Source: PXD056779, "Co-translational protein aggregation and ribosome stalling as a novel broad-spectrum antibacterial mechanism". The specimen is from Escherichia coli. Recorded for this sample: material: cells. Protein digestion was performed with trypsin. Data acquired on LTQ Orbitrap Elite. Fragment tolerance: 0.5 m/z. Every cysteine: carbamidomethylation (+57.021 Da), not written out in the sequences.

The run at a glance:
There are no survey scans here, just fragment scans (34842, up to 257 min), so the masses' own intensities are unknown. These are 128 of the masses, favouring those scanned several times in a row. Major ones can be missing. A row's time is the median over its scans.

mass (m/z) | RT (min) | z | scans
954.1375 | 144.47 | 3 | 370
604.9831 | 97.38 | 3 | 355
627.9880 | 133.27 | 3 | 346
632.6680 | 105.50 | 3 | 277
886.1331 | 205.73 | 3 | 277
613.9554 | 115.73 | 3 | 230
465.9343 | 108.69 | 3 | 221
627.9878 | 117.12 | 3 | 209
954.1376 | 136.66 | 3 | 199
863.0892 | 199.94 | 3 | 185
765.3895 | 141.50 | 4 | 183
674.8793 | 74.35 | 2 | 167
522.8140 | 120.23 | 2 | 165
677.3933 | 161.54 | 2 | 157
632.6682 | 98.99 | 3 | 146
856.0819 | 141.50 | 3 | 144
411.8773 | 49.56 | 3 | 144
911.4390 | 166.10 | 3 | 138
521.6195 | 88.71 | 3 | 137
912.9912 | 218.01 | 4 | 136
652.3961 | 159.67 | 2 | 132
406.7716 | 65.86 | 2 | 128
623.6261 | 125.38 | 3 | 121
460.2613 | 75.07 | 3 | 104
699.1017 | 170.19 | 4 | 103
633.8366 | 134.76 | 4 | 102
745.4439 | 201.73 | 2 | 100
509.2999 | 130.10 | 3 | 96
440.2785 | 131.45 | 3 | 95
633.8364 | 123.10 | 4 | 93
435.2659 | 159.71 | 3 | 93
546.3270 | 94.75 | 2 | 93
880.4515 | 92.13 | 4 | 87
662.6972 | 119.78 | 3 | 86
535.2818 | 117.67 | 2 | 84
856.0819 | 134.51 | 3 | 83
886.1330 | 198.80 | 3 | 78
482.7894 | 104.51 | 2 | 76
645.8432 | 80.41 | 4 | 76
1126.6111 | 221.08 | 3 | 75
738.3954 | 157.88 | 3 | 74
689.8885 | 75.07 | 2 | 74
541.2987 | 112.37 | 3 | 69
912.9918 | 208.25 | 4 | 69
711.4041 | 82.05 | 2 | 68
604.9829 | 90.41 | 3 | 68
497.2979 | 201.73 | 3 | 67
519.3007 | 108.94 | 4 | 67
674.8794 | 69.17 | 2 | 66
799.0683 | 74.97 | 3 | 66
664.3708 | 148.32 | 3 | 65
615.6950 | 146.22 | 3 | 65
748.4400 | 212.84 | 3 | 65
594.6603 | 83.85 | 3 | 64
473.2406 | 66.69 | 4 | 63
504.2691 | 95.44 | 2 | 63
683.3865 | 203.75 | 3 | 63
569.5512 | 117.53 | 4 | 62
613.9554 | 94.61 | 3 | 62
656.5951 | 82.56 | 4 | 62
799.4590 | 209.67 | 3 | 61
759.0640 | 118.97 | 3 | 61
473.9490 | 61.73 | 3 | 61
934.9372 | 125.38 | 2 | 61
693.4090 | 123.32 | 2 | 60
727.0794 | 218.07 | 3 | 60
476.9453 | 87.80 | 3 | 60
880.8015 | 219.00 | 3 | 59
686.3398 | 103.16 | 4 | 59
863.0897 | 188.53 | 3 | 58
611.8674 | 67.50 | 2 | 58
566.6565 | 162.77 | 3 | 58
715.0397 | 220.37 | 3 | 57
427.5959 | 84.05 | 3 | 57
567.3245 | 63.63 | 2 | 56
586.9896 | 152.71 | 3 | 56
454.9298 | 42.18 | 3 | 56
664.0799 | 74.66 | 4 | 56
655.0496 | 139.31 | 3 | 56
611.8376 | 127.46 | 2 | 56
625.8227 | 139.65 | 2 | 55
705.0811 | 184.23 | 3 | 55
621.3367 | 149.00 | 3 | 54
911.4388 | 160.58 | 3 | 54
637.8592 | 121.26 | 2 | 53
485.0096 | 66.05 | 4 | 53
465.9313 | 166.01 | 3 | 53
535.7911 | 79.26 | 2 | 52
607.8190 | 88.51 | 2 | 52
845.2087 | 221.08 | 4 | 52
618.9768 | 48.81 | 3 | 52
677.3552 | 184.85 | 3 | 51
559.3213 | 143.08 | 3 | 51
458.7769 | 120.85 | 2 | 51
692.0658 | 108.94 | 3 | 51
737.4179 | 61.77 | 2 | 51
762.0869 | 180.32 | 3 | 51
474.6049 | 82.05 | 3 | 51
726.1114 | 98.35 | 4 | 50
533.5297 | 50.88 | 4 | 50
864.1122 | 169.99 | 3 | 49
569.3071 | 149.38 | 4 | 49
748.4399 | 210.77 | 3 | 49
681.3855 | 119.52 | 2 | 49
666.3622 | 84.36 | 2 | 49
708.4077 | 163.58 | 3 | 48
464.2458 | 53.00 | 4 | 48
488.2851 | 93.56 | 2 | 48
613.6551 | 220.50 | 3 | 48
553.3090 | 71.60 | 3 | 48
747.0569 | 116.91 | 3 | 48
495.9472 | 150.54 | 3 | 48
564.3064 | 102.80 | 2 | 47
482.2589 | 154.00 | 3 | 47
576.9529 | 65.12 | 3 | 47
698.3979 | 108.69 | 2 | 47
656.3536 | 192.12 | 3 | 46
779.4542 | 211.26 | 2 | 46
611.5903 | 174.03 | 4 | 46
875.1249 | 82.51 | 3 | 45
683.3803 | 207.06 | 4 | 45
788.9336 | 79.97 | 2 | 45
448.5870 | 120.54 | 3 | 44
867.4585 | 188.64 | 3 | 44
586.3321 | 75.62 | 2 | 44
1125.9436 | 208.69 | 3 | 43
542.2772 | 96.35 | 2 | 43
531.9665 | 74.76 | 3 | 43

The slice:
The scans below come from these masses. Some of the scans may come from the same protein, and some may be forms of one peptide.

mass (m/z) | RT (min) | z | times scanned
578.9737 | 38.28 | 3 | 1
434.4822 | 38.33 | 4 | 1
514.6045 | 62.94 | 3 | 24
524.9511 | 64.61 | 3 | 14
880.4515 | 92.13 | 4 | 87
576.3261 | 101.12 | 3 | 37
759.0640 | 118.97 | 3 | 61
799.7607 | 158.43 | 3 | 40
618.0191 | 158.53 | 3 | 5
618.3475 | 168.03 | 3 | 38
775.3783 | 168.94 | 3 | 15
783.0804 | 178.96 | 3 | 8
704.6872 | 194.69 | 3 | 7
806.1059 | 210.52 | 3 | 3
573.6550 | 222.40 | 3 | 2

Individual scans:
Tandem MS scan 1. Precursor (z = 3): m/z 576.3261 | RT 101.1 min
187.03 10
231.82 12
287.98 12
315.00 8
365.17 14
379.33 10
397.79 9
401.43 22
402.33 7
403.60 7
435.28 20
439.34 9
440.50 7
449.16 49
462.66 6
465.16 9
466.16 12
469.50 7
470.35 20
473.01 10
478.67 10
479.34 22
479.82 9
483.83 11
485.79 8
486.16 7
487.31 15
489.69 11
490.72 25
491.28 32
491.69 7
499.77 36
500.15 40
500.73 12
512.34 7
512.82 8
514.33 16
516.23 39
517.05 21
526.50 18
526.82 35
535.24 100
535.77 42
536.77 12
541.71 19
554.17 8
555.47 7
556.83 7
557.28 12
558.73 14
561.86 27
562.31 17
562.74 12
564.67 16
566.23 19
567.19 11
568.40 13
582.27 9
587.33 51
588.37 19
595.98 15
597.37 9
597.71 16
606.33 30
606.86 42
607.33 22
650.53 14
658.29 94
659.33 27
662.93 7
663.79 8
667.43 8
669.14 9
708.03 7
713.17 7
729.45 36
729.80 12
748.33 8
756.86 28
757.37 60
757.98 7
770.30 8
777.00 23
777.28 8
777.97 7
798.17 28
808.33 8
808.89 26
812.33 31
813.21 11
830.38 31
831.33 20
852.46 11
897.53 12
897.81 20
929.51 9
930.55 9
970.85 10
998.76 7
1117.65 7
Fragment assignments: 187.03 is a2 | 287.98 is y2 | 449.16 is b8^2+ | 465.16 is y9^2+ | 486.16 is y13^3+ | 500.15 is b9^2+ | 516.23 is y4 | 535.24 is b10^2+ | 587.33 is y5 | 588.37 is y5 13C | 606.33 is b12^2+ | 650.53 is y12^2+ | 658.29 is y6 | 659.33 is y6 13C | 663.79 is b13^2+ | 729.45 is y7 | 757.37 is y14^2+ | 770.30 is a7 | 777.00 is b15^2+ | 830.38 is y8 | 831.33 is y8 13C | 897.53 is b8 | 929.51 is y9
Best hit: LTGRPICVTAAADILR
Chance of being right: 0.99
Alternatives: none close
Source protein: PhoH-like protein (ybeZ, P0A9K5)

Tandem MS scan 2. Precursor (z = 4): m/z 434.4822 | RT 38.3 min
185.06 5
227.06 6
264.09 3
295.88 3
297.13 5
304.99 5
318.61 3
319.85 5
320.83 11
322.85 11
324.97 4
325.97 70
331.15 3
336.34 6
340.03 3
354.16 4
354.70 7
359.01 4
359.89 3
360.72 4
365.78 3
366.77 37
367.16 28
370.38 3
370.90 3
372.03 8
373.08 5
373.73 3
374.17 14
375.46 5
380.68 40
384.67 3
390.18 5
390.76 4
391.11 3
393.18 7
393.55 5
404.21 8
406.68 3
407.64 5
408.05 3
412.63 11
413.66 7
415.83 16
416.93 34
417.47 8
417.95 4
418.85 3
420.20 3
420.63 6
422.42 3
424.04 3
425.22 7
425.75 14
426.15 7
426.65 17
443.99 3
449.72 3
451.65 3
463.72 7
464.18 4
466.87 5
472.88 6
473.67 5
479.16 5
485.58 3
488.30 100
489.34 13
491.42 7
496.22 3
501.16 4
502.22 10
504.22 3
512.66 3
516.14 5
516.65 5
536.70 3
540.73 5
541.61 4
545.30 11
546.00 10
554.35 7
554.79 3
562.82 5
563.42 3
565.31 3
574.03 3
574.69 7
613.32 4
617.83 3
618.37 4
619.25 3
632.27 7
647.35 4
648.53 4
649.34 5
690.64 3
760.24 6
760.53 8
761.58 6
Fragment assignments: 325.97 is y9^3+ | 380.68 is b6^2+ | 404.21 is y7^2+ | 488.30 is y9^2+ | 647.35 is b5 | 760.53 is b6
Best hit: LLKEYLPASYHEGSK
Chance of being right: 0.95
Alternatives: none close
Source protein: Bifunctional aldehyde-alcohol dehydrogenase AdhE (adhE, P0A9Q8)

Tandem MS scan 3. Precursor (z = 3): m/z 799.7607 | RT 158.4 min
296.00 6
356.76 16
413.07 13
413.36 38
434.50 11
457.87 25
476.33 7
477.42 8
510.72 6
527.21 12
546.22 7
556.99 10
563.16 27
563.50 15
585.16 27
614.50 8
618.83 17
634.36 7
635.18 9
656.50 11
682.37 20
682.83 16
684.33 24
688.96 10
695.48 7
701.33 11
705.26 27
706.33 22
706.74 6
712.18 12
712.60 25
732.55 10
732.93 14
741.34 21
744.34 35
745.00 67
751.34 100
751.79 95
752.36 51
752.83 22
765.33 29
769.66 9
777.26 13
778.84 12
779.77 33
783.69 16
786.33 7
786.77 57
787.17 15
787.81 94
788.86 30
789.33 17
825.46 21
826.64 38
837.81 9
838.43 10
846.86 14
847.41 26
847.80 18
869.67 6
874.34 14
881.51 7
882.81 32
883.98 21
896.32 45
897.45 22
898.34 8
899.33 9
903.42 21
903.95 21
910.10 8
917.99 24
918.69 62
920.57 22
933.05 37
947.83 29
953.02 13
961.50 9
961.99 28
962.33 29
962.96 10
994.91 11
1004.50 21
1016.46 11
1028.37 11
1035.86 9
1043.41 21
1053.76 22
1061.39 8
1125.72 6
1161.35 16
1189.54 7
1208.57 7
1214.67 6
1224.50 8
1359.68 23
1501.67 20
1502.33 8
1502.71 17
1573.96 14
Fragment assignments: 356.76 is b6^2+ | 413.36 is b7^2+ | 476.33 is y4 | 546.22 is y5-NH3 | 563.16 is y5 | 634.36 is y6 | 682.37 is b13-H2O^2+ | 705.26 is y7 | 712.18 is b6 | 751.34 is y15^2+ | 786.33 is y8-H2O | 786.77 is y16^2+ | 825.46 is b7 | 846.86 is b16^2+ | 882.81 is b17^2+ | 896.32 is b8 | 897.45 is b8 13C | 899.33 is y9-H2O | 917.99 is b18^2+ | 961.50 is b19^2+ | 1016.46 is y10 | 1061.39 is b21^2+ | 1214.67 is y12-H2O | 1501.67 is y15
Best hit: HIYAQVIAPN[Deamidated]GSEVLVAASTVEK
Chance of being right: 0.98
Alternatives: none close
Source protein: Large ribosomal subunit protein uL18 (rplR, P0C020)

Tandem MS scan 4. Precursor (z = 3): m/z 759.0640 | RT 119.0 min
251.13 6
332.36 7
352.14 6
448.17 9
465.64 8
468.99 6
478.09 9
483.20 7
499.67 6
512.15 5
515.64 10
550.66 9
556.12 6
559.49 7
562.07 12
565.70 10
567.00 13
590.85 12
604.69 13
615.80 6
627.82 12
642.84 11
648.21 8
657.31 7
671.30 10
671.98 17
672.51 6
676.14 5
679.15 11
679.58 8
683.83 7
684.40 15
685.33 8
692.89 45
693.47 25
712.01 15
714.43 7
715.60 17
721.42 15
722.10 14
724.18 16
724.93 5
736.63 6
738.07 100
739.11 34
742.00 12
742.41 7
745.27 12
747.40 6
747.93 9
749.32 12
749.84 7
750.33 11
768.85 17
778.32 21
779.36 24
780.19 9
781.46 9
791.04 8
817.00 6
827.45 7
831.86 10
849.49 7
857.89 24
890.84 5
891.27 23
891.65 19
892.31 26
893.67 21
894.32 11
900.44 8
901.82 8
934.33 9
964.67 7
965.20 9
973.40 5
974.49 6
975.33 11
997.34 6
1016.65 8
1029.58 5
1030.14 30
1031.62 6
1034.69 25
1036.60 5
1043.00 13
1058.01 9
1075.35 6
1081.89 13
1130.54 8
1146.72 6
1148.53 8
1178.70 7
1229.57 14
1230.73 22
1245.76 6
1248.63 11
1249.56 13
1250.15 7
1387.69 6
Fragment assignments: 448.17 is y12^3+ | 478.09 is y4 | 671.30 is y12^2+ | 692.89 is b12^2+ | 721.42 is y6 | 749.32 is b13^2+ | 778.32 is y7 | 779.36 is y14^2+ | 857.89 is y15^2+ | 891.65 is y8 | 934.33 is b8 | 1081.89 is y19^2+ | 1146.72 is b10
Best hit: ISFVDRSEVLTHIGNEM[Oxidation]LAK
Chance of being right: 0.99
Alternatives: none close
Source protein: PTS system galactitol-specific EIIA component (gatA, P69814)

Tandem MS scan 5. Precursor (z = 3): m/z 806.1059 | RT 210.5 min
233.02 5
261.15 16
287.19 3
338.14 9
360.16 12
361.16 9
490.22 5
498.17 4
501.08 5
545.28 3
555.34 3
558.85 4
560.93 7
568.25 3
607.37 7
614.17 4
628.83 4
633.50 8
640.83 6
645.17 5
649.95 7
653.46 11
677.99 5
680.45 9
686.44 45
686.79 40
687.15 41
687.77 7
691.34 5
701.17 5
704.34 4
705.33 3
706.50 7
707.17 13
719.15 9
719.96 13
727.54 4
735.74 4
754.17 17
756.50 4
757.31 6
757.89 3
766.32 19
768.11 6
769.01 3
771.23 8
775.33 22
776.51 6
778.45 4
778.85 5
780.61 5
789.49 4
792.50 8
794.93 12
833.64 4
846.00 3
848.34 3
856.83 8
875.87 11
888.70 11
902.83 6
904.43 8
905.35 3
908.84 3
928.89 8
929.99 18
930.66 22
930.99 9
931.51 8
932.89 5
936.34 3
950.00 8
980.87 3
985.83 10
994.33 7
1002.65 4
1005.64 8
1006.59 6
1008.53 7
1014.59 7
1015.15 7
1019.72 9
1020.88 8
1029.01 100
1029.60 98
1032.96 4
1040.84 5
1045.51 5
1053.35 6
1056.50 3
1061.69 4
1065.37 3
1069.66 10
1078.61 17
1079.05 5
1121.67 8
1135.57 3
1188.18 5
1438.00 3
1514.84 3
Fragment assignments: 233.02 is a2 | 261.15 is b2 | 360.16 is b3 | 649.95 is b12^2+ | 686.44 is y18^3+ | 687.15 is y5-NH3 | 704.34 is y5 | 706.50 is b13^2+ | 775.33 is y6 | 776.51 is y6 13C | 904.43 is y7 | 905.35 is y7 13C | 929.99 is y16^2+ | 950.00 is b17^2+ | 1005.64 is y8 or b18-H2O^2+ | 1014.59 is b18^2+ | 1029.01 is y18^2+ | 1069.66 is y19-H2O^2+ | 1078.61 is y19^2+ | 1121.67 is b20^2+
Best hit: FLVPTPFRPATAITEAWETLR
Chance of being right: 0.99
Alternatives: none close
Source protein: Uncharacterized protein YjiL (yjiL, P39383)

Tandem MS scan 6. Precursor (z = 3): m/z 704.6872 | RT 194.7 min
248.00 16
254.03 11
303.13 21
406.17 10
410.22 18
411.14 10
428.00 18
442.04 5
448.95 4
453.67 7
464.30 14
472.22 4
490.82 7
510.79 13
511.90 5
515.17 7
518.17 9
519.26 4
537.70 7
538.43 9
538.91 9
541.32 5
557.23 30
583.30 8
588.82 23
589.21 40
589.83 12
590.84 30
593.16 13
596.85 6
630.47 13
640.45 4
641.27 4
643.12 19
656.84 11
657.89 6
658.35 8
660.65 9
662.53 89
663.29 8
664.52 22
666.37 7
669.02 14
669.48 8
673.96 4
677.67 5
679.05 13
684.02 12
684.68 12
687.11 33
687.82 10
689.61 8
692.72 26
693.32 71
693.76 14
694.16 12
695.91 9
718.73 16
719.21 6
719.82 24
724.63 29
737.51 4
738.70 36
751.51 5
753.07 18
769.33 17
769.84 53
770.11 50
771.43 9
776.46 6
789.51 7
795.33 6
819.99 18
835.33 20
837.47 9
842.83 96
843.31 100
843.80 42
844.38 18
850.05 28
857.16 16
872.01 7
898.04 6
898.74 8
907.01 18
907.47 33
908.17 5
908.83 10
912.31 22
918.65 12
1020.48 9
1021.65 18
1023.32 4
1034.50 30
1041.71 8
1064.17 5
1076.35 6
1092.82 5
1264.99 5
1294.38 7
Fragment assignments: 410.22 is b4-H2O | 442.04 is y10^3+ | 510.79 is y8^2+ | 557.23 is b5-H2O | 589.21 is y9^2+ | 658.35 is b6-H2O | 662.53 is y10^2+ or y5 | 669.02 is b11^2+ | 718.73 is y11^2+ | 769.84 is y12^2+ | 771.43 is b7-H2O | 776.46 is y6 | 789.51 is b7 | 843.31 is y13^2+ | 898.04 is y14-H2O^2+ | 907.01 is y14^2+ | 1020.48 is y8
Best hit: EGLQFTLFRPFNWM[Oxidation]GPR
Chance of being right: 0.95
Alternatives: none close
Source protein: Bifunctional polymyxin resistance protein ArnA (arnA, P77398)

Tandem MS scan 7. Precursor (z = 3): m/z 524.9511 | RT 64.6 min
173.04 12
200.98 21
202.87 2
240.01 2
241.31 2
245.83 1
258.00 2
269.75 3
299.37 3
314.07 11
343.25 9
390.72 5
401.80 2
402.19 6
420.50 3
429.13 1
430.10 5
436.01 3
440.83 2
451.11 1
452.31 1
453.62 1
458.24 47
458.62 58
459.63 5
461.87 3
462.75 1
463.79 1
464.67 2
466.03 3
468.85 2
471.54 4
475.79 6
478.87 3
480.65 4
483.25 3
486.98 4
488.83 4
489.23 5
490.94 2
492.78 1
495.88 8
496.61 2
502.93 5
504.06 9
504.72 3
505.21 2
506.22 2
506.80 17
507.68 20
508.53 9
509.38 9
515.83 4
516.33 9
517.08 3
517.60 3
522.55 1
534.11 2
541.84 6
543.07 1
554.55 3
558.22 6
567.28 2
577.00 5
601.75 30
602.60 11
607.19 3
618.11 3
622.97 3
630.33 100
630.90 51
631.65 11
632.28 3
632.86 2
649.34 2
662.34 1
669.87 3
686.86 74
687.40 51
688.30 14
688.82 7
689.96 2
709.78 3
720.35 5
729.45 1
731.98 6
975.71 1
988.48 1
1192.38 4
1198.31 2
Fragment assignments: 173.04 is a2 | 200.98 is b2 | 314.07 is b3 | 458.24 is a5 | 486.98 is y8^2+ | 507.68 is b9^2+ | 630.33 is y11^2+ | 686.86 is y12^2+
Best hit: AELTADLIWLSANR
Chance of being right: 0.75
Alternatives: none close
Source protein: E3 ubiquitin-protein ligase SopA (AU473_15055, A0AAN1AGU3), if the peptide is right

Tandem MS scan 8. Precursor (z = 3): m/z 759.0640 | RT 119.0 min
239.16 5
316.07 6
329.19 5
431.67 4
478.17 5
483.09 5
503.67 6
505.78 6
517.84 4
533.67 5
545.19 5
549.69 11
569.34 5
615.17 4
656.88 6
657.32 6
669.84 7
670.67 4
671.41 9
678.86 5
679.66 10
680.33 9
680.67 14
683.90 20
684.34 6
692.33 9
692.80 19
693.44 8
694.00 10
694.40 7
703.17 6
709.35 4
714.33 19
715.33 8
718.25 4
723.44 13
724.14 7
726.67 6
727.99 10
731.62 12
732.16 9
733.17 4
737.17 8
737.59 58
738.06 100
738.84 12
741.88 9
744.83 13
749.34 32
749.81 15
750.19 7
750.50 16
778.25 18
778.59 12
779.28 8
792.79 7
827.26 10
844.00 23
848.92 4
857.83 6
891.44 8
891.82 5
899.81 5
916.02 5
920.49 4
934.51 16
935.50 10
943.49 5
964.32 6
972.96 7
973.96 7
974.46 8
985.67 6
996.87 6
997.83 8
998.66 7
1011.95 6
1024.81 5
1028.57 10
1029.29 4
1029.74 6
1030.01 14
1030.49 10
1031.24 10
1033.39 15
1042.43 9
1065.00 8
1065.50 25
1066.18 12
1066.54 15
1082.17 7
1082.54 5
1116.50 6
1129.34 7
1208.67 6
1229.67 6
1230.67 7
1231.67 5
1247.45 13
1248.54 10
Same precursor as scan 4 and at about the same time. The peaks in common include scan 4's b8, b12^2+, b13^2+, y4, y7, y8 and y12^2+.
Fragment assignments: 478.17 is y4 | 671.41 is y12^2+ | 683.90 is b12-H2O^2+ | 692.80 is b12^2+ | 718.25 is b6 | 749.34 is b13^2+ | 778.25 is y7 | 891.44 is y8 | 934.51 is b8 | 935.50 is b8 13C | 972.96 is b17^2+ | 1028.57 is y9 | 1033.39 is b9 | 1065.50 is b19^2+ | 1247.45 is b11 | 1248.54 is b11 13C
Best hit: ISFVDRSEVLTHIGNEM[Oxidation]LAK
Chance of being right: 0.99
Alternatives: none close
Source protein: PTS system galactitol-specific EIIA component (gatA, P69814)

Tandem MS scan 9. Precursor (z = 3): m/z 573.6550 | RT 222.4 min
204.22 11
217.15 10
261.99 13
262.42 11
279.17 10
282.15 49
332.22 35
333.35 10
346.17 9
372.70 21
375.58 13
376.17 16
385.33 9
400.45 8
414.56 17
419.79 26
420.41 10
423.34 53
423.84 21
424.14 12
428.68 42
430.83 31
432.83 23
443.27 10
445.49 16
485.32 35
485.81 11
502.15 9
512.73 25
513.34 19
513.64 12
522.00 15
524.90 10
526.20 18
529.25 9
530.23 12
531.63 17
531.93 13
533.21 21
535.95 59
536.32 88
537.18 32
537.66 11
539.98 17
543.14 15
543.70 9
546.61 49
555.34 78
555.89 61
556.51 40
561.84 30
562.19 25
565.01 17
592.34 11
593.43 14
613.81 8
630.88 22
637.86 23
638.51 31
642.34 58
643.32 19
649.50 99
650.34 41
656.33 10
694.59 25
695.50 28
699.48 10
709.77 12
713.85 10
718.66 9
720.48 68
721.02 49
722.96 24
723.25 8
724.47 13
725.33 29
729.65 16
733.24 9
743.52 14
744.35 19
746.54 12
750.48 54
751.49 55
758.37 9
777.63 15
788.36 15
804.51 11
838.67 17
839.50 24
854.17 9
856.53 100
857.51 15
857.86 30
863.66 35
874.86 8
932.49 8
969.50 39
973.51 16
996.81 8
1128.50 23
Fragment assignments: 204.22 is y2 | 332.22 is y4 | 428.68 is b8^2+ | 485.32 is b9^2+ | 535.95 is b10^2+ | 555.34 is b11-H2O^2+ | 592.34 is y6 | 637.86 is b12^2+ | 642.34 is b6 | 643.32 is b6 13C | 649.50 is y7 | 650.34 is y7 13C | 694.59 is b13^2+ | 722.96 is b14^2+ | 729.65 is y15^2+ | 743.52 is b7 | 750.48 is y8 | 856.53 is b8 | 857.51 is b8 13C | 863.66 is y9 | 969.50 is b9
Best hit: M[Oxidation]NPIAVTLLTGFLGAGK
Chance of being right: 0.99
Alternatives: none close
Source protein: Zinc chaperone YjiA (yjiA, P24203)

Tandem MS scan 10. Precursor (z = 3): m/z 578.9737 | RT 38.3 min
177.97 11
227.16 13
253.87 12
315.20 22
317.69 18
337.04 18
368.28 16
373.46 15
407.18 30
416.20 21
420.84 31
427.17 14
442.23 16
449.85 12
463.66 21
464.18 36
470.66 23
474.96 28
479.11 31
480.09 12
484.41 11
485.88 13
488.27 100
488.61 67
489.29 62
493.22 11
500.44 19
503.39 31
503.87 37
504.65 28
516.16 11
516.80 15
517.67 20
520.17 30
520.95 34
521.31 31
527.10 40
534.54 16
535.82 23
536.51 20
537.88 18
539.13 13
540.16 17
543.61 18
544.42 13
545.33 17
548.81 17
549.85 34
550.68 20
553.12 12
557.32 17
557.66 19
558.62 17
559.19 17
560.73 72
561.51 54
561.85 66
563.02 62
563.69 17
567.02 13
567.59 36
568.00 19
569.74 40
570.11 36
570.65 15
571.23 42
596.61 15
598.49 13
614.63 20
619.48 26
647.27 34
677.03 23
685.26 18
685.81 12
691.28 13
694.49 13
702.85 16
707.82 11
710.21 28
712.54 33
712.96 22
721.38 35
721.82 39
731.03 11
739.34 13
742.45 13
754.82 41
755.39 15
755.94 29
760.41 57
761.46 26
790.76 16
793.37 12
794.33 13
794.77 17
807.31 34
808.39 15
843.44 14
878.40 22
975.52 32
Same neutral mass as scan 2, at another charge and at about the same time. Shared peaks include scan 2's b5, b6 and y9^2+.
Fragment assignments: 227.16 is b2 | 484.41 is b4 | 488.27 is y9^2+ | 503.87 is y13^3+ | 557.32 is y5 | 647.27 is b5 | 742.45 is b6-H2O or b13-H2O^2+ | 754.82 is y13^2+ | 760.41 is b6 | 761.46 is b6 13C | 794.77 is b14^2+ | 807.31 is y7 | 808.39 is y7 13C | 878.40 is y8 | 975.52 is y9
Best hit: LLKEYLPASYHEGSK
Chance of being right: 0.99
Alternatives: none close
Source protein: Bifunctional aldehyde-alcohol dehydrogenase AdhE (adhE, P0A9Q8)

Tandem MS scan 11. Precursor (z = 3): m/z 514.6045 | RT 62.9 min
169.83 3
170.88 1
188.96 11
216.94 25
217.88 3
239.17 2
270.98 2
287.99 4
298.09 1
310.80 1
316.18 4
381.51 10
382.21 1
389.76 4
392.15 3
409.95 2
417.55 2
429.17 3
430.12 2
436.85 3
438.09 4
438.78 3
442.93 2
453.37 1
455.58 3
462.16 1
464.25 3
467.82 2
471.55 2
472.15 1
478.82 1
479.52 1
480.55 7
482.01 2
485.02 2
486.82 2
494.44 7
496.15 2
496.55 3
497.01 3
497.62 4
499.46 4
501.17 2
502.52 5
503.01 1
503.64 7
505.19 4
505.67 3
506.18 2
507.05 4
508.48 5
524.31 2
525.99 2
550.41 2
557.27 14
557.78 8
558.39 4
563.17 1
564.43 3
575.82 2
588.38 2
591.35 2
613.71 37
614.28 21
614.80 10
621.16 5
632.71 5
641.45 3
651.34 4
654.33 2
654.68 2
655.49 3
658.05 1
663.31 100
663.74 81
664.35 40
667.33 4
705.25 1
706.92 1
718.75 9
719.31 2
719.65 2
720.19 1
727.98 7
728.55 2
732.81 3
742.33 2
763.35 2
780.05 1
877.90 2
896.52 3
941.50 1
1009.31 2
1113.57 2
Fragment assignments: 188.96 is a2 | 216.94 is b2 | 316.18 is b3 | 381.51 is y7^2+ or b7-H2O^2+ | 557.27 is y10^2+ | 613.71 is y11^2+ | 663.74 is y12^2+ | 667.33 is b6 | 718.75 is y13-H2O^2+ | 727.98 is y13^2+
Best hit: SEVLTHIGNEMLAK
Chance of being right: 0.99
Alternatives: none close
Source protein: PTS system galactitol-specific EIIA component (gatA, P69814)

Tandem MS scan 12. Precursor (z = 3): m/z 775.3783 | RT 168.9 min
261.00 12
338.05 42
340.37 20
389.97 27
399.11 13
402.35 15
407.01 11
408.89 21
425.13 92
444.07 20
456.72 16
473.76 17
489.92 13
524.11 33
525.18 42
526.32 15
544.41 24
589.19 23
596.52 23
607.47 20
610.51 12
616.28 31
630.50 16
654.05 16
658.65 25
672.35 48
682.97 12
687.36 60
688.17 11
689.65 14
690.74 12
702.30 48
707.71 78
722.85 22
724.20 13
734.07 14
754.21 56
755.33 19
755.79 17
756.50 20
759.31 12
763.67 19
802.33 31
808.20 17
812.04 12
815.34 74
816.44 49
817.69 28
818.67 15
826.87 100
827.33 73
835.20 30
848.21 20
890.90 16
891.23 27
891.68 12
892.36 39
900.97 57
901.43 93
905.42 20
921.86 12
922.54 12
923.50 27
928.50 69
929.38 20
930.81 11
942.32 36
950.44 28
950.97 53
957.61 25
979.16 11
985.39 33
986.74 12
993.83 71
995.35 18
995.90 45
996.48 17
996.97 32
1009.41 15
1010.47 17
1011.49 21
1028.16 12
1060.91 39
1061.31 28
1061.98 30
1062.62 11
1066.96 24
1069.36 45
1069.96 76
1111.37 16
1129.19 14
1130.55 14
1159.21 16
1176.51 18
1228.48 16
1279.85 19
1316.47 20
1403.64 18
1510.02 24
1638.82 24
Fragment assignments: 338.05 is y2 | 425.13 is y3 | 524.11 is y4 | 544.41 is b5 | 658.65 is y11^2+ | 672.35 is b6 | 687.36 is y5 | 688.17 is y5 13C | 702.30 is y12^2+ | 755.79 is b14^2+ | 759.31 is b7 | 815.34 is y6 | 816.44 is y6 13C | 826.87 is y14^2+ | 891.23 is y15^2+ | 900.97 is b16^2+ | 905.42 is b8-NH3 | 922.54 is b8 | 928.50 is y7 | 929.38 is y7 13C | 950.44 is b17^2+ | 993.83 is b18^2+ | 995.90 is y17^2+ | 1009.41 is b9 | 1069.96 is y18^2+
Best hit: SVFPIQSYSGNSELQYVSYR
Chance of being right: 0.99
Alternatives: none close
Source protein: DNA-directed RNA polymerase subunit beta (rpoB, P0A8V4)

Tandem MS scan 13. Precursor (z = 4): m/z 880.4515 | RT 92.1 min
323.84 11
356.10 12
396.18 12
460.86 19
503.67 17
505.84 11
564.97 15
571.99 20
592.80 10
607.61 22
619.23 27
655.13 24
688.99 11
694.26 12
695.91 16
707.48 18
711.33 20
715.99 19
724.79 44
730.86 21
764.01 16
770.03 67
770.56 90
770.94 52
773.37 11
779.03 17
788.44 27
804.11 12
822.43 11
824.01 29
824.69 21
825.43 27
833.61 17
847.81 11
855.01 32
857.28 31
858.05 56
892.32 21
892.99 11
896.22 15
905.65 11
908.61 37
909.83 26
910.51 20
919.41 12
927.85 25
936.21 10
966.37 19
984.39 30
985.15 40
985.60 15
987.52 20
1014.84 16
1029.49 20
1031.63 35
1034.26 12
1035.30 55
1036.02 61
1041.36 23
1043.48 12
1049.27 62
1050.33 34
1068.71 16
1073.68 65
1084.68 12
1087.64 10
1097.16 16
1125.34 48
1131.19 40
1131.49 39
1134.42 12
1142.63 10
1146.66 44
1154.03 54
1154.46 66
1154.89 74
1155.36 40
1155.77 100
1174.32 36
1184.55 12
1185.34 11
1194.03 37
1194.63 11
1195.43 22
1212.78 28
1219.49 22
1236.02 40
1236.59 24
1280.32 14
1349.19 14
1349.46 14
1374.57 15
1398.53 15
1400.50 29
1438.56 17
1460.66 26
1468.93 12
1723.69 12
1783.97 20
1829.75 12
Fragment assignments: no ion series assigned
Best hit: no confident match

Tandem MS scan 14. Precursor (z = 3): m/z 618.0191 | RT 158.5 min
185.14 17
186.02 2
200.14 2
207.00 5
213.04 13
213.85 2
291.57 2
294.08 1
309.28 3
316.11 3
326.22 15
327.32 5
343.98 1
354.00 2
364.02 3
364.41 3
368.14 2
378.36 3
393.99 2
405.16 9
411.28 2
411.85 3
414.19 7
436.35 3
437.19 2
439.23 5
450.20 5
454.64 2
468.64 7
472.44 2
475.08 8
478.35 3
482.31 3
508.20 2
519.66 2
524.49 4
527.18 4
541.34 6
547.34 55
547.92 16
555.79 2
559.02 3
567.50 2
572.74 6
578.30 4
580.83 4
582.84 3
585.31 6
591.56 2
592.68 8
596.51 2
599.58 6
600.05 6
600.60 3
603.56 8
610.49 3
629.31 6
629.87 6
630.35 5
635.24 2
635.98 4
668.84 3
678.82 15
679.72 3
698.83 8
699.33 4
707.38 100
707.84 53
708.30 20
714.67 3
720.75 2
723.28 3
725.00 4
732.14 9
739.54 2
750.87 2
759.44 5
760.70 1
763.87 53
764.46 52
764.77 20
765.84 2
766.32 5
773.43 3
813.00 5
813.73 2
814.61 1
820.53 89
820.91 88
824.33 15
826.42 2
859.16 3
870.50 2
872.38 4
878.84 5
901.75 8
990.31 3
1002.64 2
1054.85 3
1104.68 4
Fragment assignments: 185.14 is a2 | 213.04 is b2 | 326.22 is b3 | 405.16 is y3 | 439.23 is b4 | 478.35 is b5-H2O | 547.34 is y15^3+ | 629.31 is y11^2+ | 678.82 is y12^2+ | 698.83 is y13-NH3^2+ or y13-H2O^2+ | 707.38 is y13^2+ | 763.87 is y14^2+ | 820.53 is y15^2+
Best hit: VLILGVNGFIGNHLTER
Chance of being right: 0.99
Alternatives: none close
Source protein: Bifunctional polymyxin resistance protein ArnA (arnA, P77398)

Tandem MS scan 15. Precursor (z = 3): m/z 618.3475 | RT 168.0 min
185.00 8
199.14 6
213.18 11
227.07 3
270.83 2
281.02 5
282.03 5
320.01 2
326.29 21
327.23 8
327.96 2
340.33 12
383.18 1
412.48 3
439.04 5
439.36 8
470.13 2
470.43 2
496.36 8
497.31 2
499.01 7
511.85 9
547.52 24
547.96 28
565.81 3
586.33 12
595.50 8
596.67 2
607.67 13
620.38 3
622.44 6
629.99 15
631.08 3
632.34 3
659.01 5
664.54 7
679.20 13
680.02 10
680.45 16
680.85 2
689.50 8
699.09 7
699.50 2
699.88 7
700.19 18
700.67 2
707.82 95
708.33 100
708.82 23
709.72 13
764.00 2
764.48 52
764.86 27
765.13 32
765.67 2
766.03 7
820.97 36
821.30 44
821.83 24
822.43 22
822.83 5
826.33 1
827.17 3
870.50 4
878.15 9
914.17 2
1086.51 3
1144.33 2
Against scan 14, this peptide measures about 0.99 Da heavier. Recurring here: scan 14's b2, b3, b4 and y12^2+.
Fragment assignments: 213.18 is b2 | 326.29 is b3 | 439.36 is b4 | 470.43 is y8^2+ | 496.36 is b5 | 497.31 is b5 13C | 547.96 is y15^3+ | 595.50 is b6 | 596.67 is b6 13C | 629.99 is y11^2+ | 679.20 is y12^2+ | 708.33 is y13^2+ | 764.48 is y14^2+ | 821.30 is y15^2+ | 826.33 is y7 | 1086.51 is y9
Best hit: VLILGVN[Deamidated]GFIGNHLTER
Chance of being right: 0.90
Alternatives: none close
Source protein: Bifunctional polymyxin resistance protein ArnA (arnA, P77398)

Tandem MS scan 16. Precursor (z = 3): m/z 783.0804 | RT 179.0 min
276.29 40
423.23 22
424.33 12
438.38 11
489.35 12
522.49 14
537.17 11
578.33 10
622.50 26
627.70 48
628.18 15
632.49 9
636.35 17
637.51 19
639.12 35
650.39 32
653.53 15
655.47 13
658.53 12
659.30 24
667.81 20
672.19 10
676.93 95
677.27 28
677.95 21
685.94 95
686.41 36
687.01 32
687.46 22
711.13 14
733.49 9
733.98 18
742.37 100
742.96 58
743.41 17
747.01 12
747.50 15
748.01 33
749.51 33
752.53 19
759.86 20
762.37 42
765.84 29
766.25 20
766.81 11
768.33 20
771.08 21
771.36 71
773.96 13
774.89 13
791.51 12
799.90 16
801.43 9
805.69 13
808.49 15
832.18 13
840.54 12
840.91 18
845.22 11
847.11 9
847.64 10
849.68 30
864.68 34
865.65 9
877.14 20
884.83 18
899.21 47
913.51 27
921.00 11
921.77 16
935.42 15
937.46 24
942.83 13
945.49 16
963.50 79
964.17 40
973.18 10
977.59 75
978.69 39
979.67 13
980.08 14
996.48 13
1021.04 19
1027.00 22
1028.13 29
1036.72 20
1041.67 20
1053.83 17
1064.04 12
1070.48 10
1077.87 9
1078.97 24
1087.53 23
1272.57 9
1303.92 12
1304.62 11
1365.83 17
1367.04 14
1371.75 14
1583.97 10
Fragment assignments: 276.29 is y2 | 423.23 is y3 | 489.35 is y8^2+ | 522.49 is y4 | 636.35 is b13^2+ | 650.39 is y5 | 658.53 is b6 | 676.93 is b14-H2O^2+ | 685.94 is b14^2+ | 711.13 is y13^2+ | 733.49 is b15-H2O^2+ | 742.37 is b15^2+ | 749.51 is y6 | 799.90 is b16^2+ | 840.54 is b17-H2O^2+ | 849.68 is b17^2+ | 864.68 is y7 | 865.65 is y7 13C | 913.51 is b18^2+ | 963.50 is b19^2+ | 973.18 is y18^2+ | 977.59 is y8 | 978.69 is y8 13C | 1036.72 is b20^2+
Best hit: DSSLRVPN[Deamidated]GVSGTVIDVQVFTR
Chance of being right: 0.85
Alternatives: none close
Source protein: DNA-directed RNA polymerase subunit beta (rpoB, P0A8V4)

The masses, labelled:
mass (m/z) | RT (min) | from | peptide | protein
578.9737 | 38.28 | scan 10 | LLKEYLPASYHEGSK | adhE
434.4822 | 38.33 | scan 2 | LLKEYLPASYHEGSK | adhE
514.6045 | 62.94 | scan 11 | SEVLTHIGNEMLAK | gatA
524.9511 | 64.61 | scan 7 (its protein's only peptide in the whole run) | AELTADLIWLSANR (uncertain) | E3 ubiquitin-protein ligase SopA (A0AAN1AGU3), if the peptide is right (rests on one peptide)
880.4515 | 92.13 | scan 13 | unknown | -
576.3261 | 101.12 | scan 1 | LTGRPICVTAAADILR | ybeZ
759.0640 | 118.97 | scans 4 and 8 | ISFVDRSEVLTHIGNEM[Oxidation]LAK | gatA
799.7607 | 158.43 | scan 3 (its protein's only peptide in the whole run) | HIYAQVIAPN[Deamidated]GSEVLVAASTVEK | rplR (rests on one peptide)
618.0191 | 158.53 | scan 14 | VLILGVNGFIGNHLTER | arnA
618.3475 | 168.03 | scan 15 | VLILGVN[Deamidated]GFIGNHLTER | arnA
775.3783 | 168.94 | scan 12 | SVFPIQSYSGNSELQYVSYR | rpoB
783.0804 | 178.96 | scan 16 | DSSLRVPN[Deamidated]GVSGTVIDVQVFTR | rpoB
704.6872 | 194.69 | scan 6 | EGLQFTLFRPFNWM[Oxidation]GPR | arnA
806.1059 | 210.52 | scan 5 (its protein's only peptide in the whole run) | FLVPTPFRPATAITEAWETLR | yjiL (rests on one peptide)
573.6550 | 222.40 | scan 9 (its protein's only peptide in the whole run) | M[Oxidation]NPIAVTLLTGFLGAGK | yjiA (rests on one peptide)

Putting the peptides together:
- Scans 4, 8 and 11: 2 peptides of PTS system galactitol-specific EIIA component (gatA, P69814). These scans cover residues 10-29 of its 150 residues.
- Scans 6, 14 and 15: 2 peptides of Bifunctional polymyxin resistance protein ArnA (arnA, P77398). These scans cover residues 318-334 and 481-497 of its 660 residues.
- Scans 12 and 16: 2 peptides of DNA-directed RNA polymerase subunit beta (rpoB, P0A8V4). These scans cover residues 55-74 and 915-936 of its 1342 residues.